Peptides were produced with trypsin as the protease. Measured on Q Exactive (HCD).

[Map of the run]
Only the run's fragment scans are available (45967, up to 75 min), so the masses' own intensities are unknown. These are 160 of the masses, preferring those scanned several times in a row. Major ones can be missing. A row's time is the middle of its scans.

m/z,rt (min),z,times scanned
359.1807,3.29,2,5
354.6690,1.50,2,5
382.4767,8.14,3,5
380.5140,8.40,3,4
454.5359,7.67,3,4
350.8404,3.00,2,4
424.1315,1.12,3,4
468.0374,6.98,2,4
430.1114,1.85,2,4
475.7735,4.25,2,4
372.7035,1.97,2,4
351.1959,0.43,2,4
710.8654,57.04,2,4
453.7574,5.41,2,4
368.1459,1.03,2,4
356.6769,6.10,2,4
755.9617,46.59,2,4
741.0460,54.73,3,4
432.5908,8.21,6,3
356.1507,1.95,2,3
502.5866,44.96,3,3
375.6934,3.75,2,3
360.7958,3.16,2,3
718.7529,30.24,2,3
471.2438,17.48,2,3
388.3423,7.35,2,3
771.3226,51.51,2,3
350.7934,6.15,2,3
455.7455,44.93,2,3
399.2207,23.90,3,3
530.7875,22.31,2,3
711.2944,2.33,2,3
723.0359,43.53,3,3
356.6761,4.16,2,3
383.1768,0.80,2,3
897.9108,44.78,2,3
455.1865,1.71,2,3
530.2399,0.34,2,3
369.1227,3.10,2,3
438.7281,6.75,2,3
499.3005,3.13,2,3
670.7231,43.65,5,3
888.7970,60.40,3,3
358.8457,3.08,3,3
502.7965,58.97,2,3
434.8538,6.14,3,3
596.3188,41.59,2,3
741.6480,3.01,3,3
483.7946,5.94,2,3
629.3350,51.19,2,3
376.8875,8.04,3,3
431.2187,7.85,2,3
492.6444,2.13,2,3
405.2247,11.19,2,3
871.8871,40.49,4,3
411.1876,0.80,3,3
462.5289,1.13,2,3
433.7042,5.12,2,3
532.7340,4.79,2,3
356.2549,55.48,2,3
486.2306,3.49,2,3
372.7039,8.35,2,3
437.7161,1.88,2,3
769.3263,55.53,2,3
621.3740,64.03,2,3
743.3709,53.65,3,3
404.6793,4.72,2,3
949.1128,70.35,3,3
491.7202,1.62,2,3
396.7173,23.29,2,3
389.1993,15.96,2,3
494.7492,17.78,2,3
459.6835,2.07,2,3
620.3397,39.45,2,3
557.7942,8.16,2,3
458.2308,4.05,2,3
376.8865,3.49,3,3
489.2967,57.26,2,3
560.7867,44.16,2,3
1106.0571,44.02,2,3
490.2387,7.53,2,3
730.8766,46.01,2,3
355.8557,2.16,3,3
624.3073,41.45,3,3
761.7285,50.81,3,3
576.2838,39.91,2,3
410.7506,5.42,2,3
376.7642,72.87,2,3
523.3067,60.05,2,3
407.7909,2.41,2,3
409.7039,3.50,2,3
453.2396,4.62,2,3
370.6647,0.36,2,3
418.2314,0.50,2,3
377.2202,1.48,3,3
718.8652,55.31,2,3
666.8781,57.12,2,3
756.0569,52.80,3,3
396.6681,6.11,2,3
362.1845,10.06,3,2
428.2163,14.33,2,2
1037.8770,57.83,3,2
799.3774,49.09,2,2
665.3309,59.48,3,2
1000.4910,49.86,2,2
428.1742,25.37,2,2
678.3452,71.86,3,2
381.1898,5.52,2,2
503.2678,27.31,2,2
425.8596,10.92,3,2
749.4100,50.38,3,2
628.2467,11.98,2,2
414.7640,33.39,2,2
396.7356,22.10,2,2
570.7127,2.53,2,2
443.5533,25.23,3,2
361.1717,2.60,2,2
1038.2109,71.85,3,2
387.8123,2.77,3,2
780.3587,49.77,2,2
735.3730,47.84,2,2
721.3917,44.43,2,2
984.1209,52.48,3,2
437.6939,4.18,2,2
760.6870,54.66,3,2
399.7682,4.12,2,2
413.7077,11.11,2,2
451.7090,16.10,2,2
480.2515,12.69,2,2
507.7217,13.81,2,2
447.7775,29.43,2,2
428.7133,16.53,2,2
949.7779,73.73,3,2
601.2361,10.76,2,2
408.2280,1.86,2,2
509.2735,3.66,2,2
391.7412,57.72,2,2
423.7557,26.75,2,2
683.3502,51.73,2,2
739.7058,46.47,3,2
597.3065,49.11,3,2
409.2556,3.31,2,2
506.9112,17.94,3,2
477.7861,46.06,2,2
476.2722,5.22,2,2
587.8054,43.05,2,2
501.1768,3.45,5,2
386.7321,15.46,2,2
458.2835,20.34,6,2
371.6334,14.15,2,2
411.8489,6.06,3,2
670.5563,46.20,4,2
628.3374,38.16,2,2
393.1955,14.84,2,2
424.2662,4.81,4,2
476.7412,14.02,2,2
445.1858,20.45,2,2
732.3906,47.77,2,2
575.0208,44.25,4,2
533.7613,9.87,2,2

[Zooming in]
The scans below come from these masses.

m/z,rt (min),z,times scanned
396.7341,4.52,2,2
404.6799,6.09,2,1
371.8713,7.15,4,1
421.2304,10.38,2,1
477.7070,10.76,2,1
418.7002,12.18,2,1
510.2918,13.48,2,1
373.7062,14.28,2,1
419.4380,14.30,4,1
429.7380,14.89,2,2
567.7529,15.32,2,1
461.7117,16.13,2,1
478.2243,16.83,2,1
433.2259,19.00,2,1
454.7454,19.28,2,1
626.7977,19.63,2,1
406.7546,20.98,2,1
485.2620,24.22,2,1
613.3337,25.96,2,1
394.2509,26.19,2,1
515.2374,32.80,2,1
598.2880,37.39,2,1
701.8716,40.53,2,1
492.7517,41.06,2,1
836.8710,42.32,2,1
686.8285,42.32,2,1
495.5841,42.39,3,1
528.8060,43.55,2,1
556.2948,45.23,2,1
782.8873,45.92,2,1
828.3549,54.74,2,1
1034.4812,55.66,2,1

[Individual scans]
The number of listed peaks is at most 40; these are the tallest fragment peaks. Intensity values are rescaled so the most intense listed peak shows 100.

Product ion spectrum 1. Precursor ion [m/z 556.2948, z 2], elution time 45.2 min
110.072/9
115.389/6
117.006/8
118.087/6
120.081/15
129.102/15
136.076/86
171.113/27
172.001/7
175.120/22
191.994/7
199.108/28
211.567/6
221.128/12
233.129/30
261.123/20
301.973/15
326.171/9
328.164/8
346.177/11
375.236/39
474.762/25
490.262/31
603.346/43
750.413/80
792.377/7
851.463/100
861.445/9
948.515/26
Rank 1: YPTFIDSLR [99%]
Peak assignments: 175.120 (y1), 375.236 (y3), 490.262 (y4), 603.346 (y5), 750.413 (y6), 851.463 (y7), 948.515 (y8), 474.762 (y8 2+), 261.123 (b2), 233.129 (a2), 171.113 (internal-PT-CO), 199.108 (internal-PT), 328.164 (internal-PTF-H2O), 346.177 (internal-PTF), 120.081 (F immonium), 136.076 (Y immonium)

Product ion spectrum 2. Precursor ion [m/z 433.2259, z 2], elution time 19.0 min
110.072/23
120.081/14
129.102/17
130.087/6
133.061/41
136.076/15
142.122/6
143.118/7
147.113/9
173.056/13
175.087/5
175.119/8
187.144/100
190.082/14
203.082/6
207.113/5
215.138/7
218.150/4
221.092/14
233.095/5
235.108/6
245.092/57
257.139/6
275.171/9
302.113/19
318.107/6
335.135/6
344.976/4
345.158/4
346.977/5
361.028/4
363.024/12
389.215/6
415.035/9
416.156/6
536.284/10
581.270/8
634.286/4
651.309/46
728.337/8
Rank 1: TIDFNGAK [99%]
Peak assignments: 147.113 (y1), 218.150 (y2), 275.171 (y3), 389.215 (y4), 536.284 (y5), 651.309 (y6), 215.138 (b2), 129.102 (y1-H2O), 130.087 (y1-NH3), 634.286 (y6-NH3), 187.144 (a2), 120.081 (F immonium)

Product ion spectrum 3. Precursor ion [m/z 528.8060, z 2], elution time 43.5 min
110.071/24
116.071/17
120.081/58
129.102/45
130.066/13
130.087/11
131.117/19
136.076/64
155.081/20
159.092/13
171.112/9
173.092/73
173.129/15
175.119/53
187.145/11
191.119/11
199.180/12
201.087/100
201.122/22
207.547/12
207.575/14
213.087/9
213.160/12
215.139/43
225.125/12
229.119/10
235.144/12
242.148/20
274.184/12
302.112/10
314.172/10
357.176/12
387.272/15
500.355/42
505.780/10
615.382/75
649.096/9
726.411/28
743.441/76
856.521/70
Rank 1: AELQDLLVR [99%]
Peak assignments: 175.119 (y1), 274.184 (y2), 387.272 (y3), 500.355 (y4), 615.382 (y5), 743.441 (y6), 856.521 (y7), 201.087 (b2), 314.172 (b3), 726.411 (y6-NH3), 173.092 (a2), 201.122 (internal-DL-CO), 213.160 (internal-LV), 229.119 (internal-DL), 242.148 (internal-LQ), 357.176 (internal-LQD)

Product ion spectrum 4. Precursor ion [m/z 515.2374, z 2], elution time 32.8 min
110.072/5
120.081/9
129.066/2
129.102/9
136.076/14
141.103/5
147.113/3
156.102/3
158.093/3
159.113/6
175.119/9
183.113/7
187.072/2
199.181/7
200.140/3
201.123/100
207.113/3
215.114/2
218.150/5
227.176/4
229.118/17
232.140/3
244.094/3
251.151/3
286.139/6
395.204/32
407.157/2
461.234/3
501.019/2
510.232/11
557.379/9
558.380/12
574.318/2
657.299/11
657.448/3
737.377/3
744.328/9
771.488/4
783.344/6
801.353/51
Rank 1: DLGSFDYGR [65%]; or DIGSFDYGR [35%]
Peak assignments for the leading candidate: 175.119 (y1), 232.140 (y2), 395.204 (y3), 510.232 (y4), 657.299 (y5), 744.328 (y6), 801.353 (y7), 229.118 (b2), 286.139 (b3), 158.093 (y1-NH3), 215.114 (y2-NH3), 783.344 (y7-H2O), 201.123 (a2), 407.157 (internal-GSFD), 120.081 (F immonium), 136.076 (Y immonium)

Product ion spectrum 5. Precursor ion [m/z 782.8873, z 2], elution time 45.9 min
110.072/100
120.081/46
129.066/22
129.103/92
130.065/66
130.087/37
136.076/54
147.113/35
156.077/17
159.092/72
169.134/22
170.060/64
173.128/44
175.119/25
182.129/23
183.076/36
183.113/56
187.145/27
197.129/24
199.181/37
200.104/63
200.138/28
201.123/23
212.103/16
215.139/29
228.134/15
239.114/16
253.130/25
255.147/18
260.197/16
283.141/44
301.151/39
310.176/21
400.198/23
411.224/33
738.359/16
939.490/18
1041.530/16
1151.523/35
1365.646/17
Rank 1: AQTISYDDFITYK [99%]
Peak assignments: 147.113 (y1), 310.176 (y2), 411.224 (y3), 1151.523 (y9), 1365.646 (y11), 200.104 (b2), 301.151 (b3), 129.103 (y1-H2O), 130.087 (y1-NH3), 738.359 (y12-H2O 2+), 183.076 (b2-NH3), 283.141 (b3-H2O), 120.081 (F immonium), 136.076 (Y immonium)

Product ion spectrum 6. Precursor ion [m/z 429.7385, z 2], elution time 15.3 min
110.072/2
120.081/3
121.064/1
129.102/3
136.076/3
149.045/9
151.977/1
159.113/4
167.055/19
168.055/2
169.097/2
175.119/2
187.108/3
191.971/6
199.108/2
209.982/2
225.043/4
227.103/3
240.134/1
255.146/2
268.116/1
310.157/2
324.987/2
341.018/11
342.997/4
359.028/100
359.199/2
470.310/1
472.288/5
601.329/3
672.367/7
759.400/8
Rank 1: VSAELSPR [99%]
Peak assignments: 175.119 (y1), 472.288 (y4), 601.329 (y5), 672.367 (y6), 759.400 (y7), 187.108 (b2), 255.146 (y2-NH3), 169.097 (b2-H2O), 240.134 (b3-H2O), 159.113 (a2)

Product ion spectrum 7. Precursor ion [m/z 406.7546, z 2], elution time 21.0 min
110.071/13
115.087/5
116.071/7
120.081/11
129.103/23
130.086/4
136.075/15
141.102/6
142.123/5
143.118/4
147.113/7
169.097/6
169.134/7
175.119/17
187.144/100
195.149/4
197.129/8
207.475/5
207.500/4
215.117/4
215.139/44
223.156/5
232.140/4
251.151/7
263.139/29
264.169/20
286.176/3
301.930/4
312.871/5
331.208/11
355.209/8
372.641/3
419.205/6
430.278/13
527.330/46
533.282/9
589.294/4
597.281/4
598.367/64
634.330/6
Rank 1: TIAPVVGR [99%]
Peak assignments: 175.119 (y1), 232.140 (y2), 331.208 (y3), 430.278 (y4), 527.330 (y5), 264.169 (y5 2+), 598.367 (y6), 215.139 (b2), 286.176 (b3), 215.117 (y2-NH3), 197.129 (b2-H2O), 187.144 (a2), 141.102 (internal-AP-CO), 169.097 (internal-AP)

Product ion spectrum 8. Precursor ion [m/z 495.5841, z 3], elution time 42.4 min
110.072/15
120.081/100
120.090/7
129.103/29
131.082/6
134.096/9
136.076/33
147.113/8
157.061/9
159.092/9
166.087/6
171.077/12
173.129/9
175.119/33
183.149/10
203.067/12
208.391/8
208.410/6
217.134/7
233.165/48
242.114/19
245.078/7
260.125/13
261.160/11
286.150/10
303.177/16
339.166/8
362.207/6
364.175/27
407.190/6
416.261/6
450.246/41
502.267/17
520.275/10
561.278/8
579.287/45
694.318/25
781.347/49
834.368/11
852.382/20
Rank 1: FITSALASDEFQR [99%]
Peak assignments: 175.119 (y1), 303.177 (y2), 450.246 (y3), 579.287 (y4), 694.318 (y5), 781.347 (y6), 852.382 (y7), 261.160 (b2), 362.207 (b3), 520.275 (b5), 286.150 (y2-NH3), 561.278 (y4-H2O), 834.368 (y7-H2O), 502.267 (b5-H2O), 233.165 (a2), 203.067 (internal-SD), 242.114 (internal-TSA-H2O), 245.078 (internal-DE), 260.125 (internal-TSA), 120.081 (F immonium)

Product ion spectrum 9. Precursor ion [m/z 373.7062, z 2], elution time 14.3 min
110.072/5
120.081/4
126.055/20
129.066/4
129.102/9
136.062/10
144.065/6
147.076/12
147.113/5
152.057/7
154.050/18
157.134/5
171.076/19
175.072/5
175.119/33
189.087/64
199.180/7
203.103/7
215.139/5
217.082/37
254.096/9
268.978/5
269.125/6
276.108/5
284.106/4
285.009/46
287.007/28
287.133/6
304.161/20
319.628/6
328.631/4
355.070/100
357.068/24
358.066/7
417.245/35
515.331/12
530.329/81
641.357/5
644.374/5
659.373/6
Rank 1: SEIGNVK [75%]
Peak assignments: 147.113 (y1), 417.245 (y4), 530.329 (y5), 659.373 (y6), 217.082 (b2), 129.102 (y1-H2O), 641.357 (y6-H2O), 189.087 (a2)

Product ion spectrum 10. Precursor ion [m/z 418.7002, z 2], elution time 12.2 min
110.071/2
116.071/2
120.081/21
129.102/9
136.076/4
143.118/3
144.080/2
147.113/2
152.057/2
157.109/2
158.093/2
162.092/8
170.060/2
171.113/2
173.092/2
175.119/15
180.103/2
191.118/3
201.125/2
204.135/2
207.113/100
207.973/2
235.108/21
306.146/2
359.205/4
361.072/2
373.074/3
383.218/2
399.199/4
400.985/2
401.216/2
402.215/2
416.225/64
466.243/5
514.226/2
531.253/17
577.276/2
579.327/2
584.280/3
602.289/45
Rank 1: SFADGPSR [99%]
Peak assignments: 175.119 (y1), 359.205 (y3), 416.225 (y4), 531.253 (y5), 602.289 (y6), 235.108 (b2), 306.146 (b3), 157.109 (y1-H2O), 158.093 (y1-NH3), 399.199 (y4-NH3), 514.226 (y5-NH3), 584.280 (y6-H2O), 207.113 (a2), 120.081 (F immonium)

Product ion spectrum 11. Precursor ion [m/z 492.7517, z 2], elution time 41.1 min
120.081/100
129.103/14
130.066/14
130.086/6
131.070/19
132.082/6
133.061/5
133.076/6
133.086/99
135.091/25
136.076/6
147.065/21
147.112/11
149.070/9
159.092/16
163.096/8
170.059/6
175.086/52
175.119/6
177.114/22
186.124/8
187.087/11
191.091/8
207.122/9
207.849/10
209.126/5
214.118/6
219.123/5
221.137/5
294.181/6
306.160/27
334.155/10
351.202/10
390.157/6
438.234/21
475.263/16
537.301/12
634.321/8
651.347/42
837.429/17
Rank 1: FWNVSGFK [99%]
Peak assignments: 147.112 (y1), 294.181 (y2), 351.202 (y3), 438.234 (y4), 537.301 (y5), 651.347 (y6), 837.429 (y7), 334.155 (b2), 129.103 (y1-H2O), 130.086 (y1-NH3), 634.321 (y6-NH3), 306.160 (a2), 186.124 (internal-NV-CO), 214.118 (internal-NV), 120.081 (F immonium), 159.092 (W immonium)

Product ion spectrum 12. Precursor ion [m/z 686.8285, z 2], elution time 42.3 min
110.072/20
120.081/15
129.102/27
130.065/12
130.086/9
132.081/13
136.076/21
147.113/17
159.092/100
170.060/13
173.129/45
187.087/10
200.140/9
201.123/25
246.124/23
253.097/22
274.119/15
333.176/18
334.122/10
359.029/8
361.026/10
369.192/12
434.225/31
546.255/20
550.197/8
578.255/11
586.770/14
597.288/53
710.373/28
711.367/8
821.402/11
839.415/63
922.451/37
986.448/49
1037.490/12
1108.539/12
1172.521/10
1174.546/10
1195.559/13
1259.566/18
Rank 1: ISWM[Oxidation]EIYTGEK [99%]
Peak assignments: 147.113 (y1), 333.176 (y3), 434.225 (y4), 597.288 (y5), 710.373 (y6), 839.415 (y7), 986.448 (y8), 1172.521 (y9), 586.770 (y9 2+), 1259.566 (y10), 201.123 (b2), 129.102 (y1-H2O), 130.086 (y1-NH3), 821.402 (y7-H2O), 922.451 (y8-CH4SO), 1108.539 (y9-CH4SO), 578.255 (y9-NH3 2+), 1195.559 (y10-CH4SO), 369.192 (b3-H2O), 173.129 (a2), 246.124 (internal-SW-CO), 274.119 (internal-SW), 334.122 (internal-WM[Oxidation]), 550.197 (internal-SWM[Oxidation]E), 136.076 (Y immonium), 159.092 (W immonium)

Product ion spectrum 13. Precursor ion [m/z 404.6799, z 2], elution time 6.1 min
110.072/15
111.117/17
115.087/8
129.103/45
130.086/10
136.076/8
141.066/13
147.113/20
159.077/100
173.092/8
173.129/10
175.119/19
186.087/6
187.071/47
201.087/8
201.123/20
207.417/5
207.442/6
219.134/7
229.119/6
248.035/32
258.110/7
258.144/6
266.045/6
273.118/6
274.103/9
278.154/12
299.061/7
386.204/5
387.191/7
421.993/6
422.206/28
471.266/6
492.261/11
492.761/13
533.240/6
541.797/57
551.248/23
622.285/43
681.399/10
Rank 1: DAAEGSMK [99%]
Peak assignments: 147.113 (y1), 278.154 (y2), 422.206 (y4), 551.248 (y5), 622.285 (y6), 187.071 (b2), 258.110 (b3), 129.103 (y1-H2O), 130.086 (y1-NH3), 533.240 (y5-H2O), 159.077 (a2), 173.092 (internal-AE-CO), 201.087 (internal-AE), 274.103 (internal-EGS)

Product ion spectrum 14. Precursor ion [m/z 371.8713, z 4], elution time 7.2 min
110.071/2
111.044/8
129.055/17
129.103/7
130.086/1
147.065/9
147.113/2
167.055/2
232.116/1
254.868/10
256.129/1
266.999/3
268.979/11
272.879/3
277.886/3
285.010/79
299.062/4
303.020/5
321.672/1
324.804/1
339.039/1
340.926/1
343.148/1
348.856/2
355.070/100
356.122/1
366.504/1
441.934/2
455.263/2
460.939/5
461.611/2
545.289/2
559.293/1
Rank 1: not identified

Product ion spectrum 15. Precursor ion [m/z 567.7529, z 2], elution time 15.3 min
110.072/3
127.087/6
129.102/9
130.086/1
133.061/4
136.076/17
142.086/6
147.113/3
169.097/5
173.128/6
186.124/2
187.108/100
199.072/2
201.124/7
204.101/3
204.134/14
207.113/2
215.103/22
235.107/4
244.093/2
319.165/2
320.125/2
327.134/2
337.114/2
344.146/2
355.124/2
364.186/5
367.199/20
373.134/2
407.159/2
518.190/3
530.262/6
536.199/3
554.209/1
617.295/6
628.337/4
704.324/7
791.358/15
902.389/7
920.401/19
Rank 1: DVESSSYYGK [99%]
Peak assignments: 147.113 (y1), 204.134 (y2), 367.199 (y3), 530.262 (y4), 617.295 (y5), 704.324 (y6), 791.358 (y7), 920.401 (y8), 215.103 (b2), 344.146 (b3), 129.102 (y1-H2O), 130.086 (y1-NH3), 186.124 (y2-H2O), 902.389 (y8-H2O), 187.108 (a2), 327.134 (internal-YY), 136.076 (Y immonium)

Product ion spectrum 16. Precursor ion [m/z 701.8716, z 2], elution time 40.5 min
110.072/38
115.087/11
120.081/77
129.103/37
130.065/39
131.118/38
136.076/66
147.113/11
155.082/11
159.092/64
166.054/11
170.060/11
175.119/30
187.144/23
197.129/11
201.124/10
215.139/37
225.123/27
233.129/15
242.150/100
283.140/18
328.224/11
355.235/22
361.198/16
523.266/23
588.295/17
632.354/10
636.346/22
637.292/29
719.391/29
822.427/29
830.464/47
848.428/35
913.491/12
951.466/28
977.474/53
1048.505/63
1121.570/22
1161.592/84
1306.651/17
Rank 1: LQLAEESATVWR [99%]
Peak assignments: 175.119 (y1), 361.198 (y2), 632.354 (y5), 719.391 (y6), 848.428 (y7), 977.474 (y8), 1048.505 (y9), 1161.592 (y10), 242.150 (b2), 355.235 (b3), 225.123 (b2-NH3), 201.124 (internal-TV), 159.092 (W immonium)

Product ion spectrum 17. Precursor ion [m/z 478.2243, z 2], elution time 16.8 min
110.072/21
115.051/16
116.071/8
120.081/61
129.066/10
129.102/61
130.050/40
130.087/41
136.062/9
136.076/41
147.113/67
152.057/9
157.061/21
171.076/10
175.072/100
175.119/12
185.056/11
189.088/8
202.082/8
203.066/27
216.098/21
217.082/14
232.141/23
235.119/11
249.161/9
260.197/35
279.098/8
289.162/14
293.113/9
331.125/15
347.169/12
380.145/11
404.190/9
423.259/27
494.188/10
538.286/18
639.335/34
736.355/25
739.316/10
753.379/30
Rank 1: DSNTDYLK [98%]
Peak assignments: 147.113 (y1), 260.197 (y2), 423.259 (y3), 538.286 (y4), 639.335 (y5), 753.379 (y6), 203.066 (b2), 129.102 (y1-H2O), 130.087 (y1-NH3), 736.355 (y6-NH3), 185.056 (b2-H2O), 175.072 (a2), 189.088 (internal-TD-CO), 202.082 (internal-SN), 216.098 (internal-NT), 217.082 (internal-TD), 279.098 (internal-DY), 331.125 (internal-NTD), 380.145 (internal-TDY), 494.188 (internal-NTDY), 136.076 (Y immonium)

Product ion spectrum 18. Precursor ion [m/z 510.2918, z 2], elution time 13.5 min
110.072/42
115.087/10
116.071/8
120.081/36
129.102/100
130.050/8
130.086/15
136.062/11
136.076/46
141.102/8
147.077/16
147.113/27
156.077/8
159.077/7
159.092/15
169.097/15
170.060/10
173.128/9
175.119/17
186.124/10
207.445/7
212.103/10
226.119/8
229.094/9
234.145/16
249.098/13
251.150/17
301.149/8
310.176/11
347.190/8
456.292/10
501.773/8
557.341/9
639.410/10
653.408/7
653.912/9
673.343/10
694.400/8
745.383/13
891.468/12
Rank 1: KGDTLSAISK [99%]
Peak assignments: 147.113 (y1), 234.145 (y2), 891.468 (y9), 186.124 (b2), 301.149 (b3), 673.343 (b7), 129.102 (y1-H2O), 130.086 (y1-NH3), 169.097 (b2-NH3), 501.773 (precursor-NH3 2+)

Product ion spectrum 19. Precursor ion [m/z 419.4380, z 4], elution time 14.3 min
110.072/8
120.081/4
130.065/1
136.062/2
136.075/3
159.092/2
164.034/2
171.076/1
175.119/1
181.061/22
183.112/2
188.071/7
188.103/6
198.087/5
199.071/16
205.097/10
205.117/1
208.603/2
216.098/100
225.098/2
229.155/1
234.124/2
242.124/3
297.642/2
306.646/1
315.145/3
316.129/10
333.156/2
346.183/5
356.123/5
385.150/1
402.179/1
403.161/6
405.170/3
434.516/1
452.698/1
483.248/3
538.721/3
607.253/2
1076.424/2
Rank 1: LNFSHGDYEEHGNR [99%]
Peak assignments: 175.119 (y1), 346.183 (y3), 483.248 (y4), 242.124 (y4 2+), 306.646 (y5 2+), 452.698 (y7 2+), 538.721 (y9 2+), 607.253 (y10 2+), 405.170 (y10 3+), 297.642 (y5-H2O 2+), 110.072 (H immonium), 120.081 (F immonium), 136.075 (Y immonium)

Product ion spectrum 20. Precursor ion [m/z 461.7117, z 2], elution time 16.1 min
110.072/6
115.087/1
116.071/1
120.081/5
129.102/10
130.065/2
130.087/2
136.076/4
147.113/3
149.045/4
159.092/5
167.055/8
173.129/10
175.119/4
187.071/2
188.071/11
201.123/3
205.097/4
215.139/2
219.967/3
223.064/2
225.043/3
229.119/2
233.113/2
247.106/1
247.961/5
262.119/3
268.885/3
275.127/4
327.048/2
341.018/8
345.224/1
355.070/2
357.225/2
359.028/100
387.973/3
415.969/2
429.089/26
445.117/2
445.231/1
Rank 1: not identified

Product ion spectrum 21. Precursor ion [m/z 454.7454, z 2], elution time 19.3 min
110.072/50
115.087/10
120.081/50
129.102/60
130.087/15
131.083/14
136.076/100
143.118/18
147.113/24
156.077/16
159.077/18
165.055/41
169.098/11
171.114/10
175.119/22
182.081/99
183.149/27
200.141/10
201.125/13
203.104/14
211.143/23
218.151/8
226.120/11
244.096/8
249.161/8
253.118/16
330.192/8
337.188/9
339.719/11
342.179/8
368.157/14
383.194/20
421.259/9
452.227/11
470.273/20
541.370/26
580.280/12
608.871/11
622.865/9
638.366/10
Rank 1: KNNLVSAY [75%]
Peak assignments: 182.081 (y1), 253.118 (y2), 470.273 (b4), 226.120 (b2-NH3), 638.366 (b6-H2O), 342.179 (internal-NNL), 136.076 (Y immonium)

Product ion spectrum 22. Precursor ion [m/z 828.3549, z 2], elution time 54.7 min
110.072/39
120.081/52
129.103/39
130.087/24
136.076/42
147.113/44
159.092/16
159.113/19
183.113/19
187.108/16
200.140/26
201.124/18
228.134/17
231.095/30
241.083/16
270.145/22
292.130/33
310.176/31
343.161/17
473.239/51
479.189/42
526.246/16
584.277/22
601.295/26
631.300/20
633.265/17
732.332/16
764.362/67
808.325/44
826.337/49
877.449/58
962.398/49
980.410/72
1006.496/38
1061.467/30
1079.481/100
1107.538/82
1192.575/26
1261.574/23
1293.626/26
Rank 1: [Gln->pyro-Glu]-QEEGNFSNAMAEAFK [60%]
Peak assignments: 147.113 (y1), 241.083 (b2), 129.103 (y1-H2O), 130.087 (y1-NH3), 120.081 (F immonium)
Probable co-eluting peptide: EFAPHEDPGVISVTEIYQYYK, 3+, precursor 829.07. Ions: 310.176 (y2), 473.239 (y3), 601.295 (y4), 764.362 (y5), 826.337 (b7), 877.449 (y6), 980.410 (b9), 1079.481 (b10), 1107.538 (y8)

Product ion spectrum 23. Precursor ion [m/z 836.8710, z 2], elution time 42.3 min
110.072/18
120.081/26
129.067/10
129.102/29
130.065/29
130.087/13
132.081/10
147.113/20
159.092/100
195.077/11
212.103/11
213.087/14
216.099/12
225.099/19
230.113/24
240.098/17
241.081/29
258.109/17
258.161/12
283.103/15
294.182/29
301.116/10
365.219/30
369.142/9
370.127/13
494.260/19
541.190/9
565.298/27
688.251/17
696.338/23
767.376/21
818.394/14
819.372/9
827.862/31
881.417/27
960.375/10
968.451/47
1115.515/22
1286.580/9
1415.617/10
Rank 1: QEEGNFSNAMAEAFK [99%]
Peak assignments: 147.113 (y1), 294.182 (y2), 365.219 (y3), 494.260 (y4), 565.298 (y5), 696.338 (y6), 767.376 (y7), 881.417 (y8), 968.451 (y9), 1115.515 (y10), 1286.580 (y12), 1415.617 (y13), 258.109 (b2), 129.102 (y1-H2O), 130.087 (y1-NH3), 240.098 (b2-H2O), 241.081 (b2-NH3), 369.142 (b3-H2O), 370.127 (b3-NH3), 541.190 (b5-NH3), 688.251 (b6-NH3), 960.375 (b9-NH3), 230.113 (a2), 827.862 (precursor-H2O 2+), 283.103 (internal-EGN-H2O), 301.116 (internal-EGN), 120.081 (F immonium)

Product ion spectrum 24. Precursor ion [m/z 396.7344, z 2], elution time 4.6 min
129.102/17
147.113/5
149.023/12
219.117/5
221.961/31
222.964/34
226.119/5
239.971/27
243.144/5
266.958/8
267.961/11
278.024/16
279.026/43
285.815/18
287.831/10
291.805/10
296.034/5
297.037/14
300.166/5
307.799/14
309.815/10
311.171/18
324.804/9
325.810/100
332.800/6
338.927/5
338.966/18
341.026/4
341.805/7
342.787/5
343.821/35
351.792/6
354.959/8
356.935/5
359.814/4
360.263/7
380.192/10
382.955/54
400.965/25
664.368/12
Rank 1: KPYVASK [90%]
Peak assignments: 147.113 (y1), 664.368 (y6), 129.102 (y1-H2O)

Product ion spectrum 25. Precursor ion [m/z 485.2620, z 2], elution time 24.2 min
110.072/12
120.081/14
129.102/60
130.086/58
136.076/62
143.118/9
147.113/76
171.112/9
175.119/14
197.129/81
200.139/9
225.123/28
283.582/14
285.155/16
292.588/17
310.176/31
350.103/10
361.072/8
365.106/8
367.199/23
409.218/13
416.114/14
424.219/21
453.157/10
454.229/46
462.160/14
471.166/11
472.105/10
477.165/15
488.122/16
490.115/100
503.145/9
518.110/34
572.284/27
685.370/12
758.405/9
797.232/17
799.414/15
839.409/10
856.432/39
Rank 1: IGNLYYAR [99%]
Peak assignments: 175.119 (y1), 409.218 (y3), 572.284 (y4), 685.370 (y5), 799.414 (y6), 856.432 (y7), 171.112 (b2), 285.155 (b3), 839.409 (y7-NH3), 143.118 (a2), 136.076 (Y immonium)

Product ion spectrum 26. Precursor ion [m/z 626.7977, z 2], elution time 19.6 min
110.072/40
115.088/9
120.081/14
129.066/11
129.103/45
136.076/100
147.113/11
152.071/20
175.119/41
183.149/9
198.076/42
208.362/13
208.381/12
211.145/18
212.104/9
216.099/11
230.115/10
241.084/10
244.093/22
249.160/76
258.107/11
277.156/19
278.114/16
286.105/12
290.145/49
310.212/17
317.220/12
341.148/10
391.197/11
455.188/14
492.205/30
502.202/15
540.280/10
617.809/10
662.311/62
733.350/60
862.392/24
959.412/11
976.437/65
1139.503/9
Rank 1: LYNEAGISN[Deamidated]DR [99%]
Peak assignments: 175.119 (y1), 290.145 (y2), 492.205 (y4), 662.311 (y6), 733.350 (y7), 862.392 (y8), 976.437 (y9), 1139.503 (y10), 277.156 (b2), 391.197 (b3), 959.412 (y9-NH3), 249.160 (a2), 129.066 (internal-AG), 216.099 (internal-NE-CO), 244.093 (internal-NE), 258.107 (internal-EAG), 278.114 (internal-YN), 136.076 (Y immonium)

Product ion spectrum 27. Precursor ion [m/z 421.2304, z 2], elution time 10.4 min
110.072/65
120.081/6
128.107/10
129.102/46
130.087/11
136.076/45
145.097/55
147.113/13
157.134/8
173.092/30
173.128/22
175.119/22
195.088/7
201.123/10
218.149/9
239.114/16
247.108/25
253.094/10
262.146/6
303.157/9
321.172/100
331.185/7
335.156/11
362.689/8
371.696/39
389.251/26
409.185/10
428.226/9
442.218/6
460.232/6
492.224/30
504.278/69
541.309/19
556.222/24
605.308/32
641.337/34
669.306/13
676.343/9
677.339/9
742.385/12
Rank 1: VTHDITR [98%]
Peak assignments: 175.119 (y1), 389.251 (y3), 504.278 (y4), 641.337 (y5), 321.172 (y5 2+), 742.385 (y6), 371.696 (y6 2+), 201.123 (b2), 362.689 (y6-H2O 2+), 173.128 (a2), 239.114 (internal-TH), 253.094 (internal-HD), 110.072 (H immonium)

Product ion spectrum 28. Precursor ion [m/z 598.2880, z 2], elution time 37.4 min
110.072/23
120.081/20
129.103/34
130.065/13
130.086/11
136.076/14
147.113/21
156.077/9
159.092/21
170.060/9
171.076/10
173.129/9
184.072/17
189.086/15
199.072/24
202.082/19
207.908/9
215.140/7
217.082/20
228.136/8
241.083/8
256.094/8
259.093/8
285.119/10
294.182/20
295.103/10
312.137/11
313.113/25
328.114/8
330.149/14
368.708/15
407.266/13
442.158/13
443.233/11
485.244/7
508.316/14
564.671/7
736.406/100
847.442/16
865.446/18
Rank 1: GGSEEPMTLFK [99%]
Peak assignments: 147.113 (y1), 294.182 (y2), 407.266 (y3), 508.316 (y4), 736.406 (y6), 368.708 (y6 2+), 865.446 (y7), 202.082 (b3), 129.103 (y1-H2O), 130.086 (y1-NH3), 847.442 (y7-H2O), 184.072 (b3-H2O), 313.113 (b4-H2O), 442.158 (b5-H2O), 189.086 (internal-SE-CO), 199.072 (internal-SE-H2O), 215.140 (internal-TL), 217.082 (internal-SE), 241.083 (internal-EE-H2O), 259.093 (internal-EE), 312.137 (internal-PMT-H2O), 330.149 (internal-PMT), 443.233 (internal-PMTL), 120.081 (F immonium)

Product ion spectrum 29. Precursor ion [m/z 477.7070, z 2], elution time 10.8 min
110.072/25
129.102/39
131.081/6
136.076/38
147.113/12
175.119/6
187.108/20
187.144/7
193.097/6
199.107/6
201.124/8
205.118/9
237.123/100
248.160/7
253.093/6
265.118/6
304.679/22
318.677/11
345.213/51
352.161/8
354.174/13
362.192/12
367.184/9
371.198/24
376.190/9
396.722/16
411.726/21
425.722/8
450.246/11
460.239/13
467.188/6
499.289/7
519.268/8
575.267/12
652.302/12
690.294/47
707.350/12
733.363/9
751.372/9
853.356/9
Rank 1: TYDDDPTK [99%]
Peak assignments: 147.113 (y1), 248.160 (y2), 345.213 (y3), 460.239 (y4), 575.267 (y5), 690.294 (y6), 853.356 (y7), 265.118 (b2), 129.102 (y1-H2O), 237.123 (a2), 199.107 (internal-PT), 136.076 (Y immonium)

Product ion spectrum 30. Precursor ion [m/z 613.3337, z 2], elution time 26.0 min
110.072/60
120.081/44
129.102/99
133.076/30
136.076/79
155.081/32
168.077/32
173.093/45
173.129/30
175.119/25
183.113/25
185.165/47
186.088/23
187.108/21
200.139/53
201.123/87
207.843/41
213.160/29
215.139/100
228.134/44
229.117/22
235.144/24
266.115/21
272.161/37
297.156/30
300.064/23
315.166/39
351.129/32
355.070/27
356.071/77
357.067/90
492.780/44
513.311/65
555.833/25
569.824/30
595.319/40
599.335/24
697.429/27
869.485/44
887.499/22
Rank 1: VEQGDALGAPIR [85%]
Peak assignments: 175.119 (y1), 513.311 (y5), 697.429 (y7), 869.485 (y9), 229.117 (b2), 201.123 (a2)

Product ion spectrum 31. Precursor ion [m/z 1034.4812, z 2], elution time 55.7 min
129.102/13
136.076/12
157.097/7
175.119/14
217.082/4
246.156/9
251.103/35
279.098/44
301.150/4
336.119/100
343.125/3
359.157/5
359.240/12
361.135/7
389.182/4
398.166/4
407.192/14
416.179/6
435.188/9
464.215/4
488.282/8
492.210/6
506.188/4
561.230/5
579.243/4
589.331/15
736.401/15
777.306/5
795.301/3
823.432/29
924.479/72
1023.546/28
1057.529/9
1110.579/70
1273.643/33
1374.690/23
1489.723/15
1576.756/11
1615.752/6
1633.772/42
Rank 1: DYGVGSDTYSVTSFTELAR [99%]
Peak assignments: 175.119 (y1), 246.156 (y2), 359.240 (y3), 488.282 (y4), 589.331 (y5), 736.401 (y6), 823.432 (y7), 924.479 (y8), 1023.546 (y9), 1110.579 (y10), 1273.643 (y11), 1374.690 (y12), 1489.723 (y13), 1576.756 (y14), 1633.772 (y15), 279.098 (b2), 336.119 (b3), 435.188 (b4), 492.210 (b5), 579.243 (b6), 1615.752 (y15-H2O), 561.230 (b6-H2O), 777.306 (b8-H2O), 251.103 (a2), 407.192 (a4), 464.215 (a5), 129.102 (internal-GV-CO), 157.097 (internal-GV), 217.082 (internal-DT), 301.150 (internal-GVGS), 359.157 (internal-VGSD), 361.135 (internal-GSDT), 136.076 (Y immonium)

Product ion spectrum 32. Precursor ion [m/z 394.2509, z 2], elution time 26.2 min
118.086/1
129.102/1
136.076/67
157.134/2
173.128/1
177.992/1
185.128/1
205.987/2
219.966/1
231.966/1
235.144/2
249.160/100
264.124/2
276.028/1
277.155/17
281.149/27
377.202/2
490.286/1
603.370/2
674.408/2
Rank 1: IAILTEK [85%]
Peak assignments: 377.202 (y3), 490.286 (y4), 603.370 (y5), 674.408 (y6), 185.128 (b2), 129.102 (y1-H2O), 157.134 (a2)

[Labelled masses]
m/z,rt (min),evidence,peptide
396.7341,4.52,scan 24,KPYVASK
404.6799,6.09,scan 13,DAAEGSMK
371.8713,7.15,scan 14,unknown
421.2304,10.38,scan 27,VTHDITR
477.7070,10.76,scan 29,TYDDDPTK
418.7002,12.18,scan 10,SFADGPSR
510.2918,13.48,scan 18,KGDTLSAISK
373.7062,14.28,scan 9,SEIGNVK (uncertain)
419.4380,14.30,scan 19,LNFSHGDYEEHGNR
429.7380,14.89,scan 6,VSAELSPR
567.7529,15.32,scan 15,DVESSSYYGK
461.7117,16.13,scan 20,unknown
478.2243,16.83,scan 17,DSNTDYLK
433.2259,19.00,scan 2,TIDFNGAK
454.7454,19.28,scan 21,KNNLVSAY (uncertain)
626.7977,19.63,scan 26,LYNEAGISN[Deamidated]DR
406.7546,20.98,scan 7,TIAPVVGR
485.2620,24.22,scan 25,IGNLYYAR
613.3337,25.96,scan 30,VEQGDALGAPIR
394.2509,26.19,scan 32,IAILTEK
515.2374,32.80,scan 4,DLGSFDYGR (I or L uncertain)
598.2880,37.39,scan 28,GGSEEPMTLFK
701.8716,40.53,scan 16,LQLAEESATVWR
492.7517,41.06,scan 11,FWNVSGFK
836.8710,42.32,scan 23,QEEGNFSNAMAEAFK
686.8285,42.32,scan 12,ISWM[Oxidation]EIYTGEK
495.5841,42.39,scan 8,FITSALASDEFQR
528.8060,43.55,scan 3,AELQDLLVR
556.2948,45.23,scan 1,YPTFIDSLR
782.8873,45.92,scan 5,AQTISYDDFITYK
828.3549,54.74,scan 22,[Gln->pyro-Glu]-QEEGNFSNAMAEAFK (uncertain)
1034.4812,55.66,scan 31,DYGVGSDTYSVTSFTELAR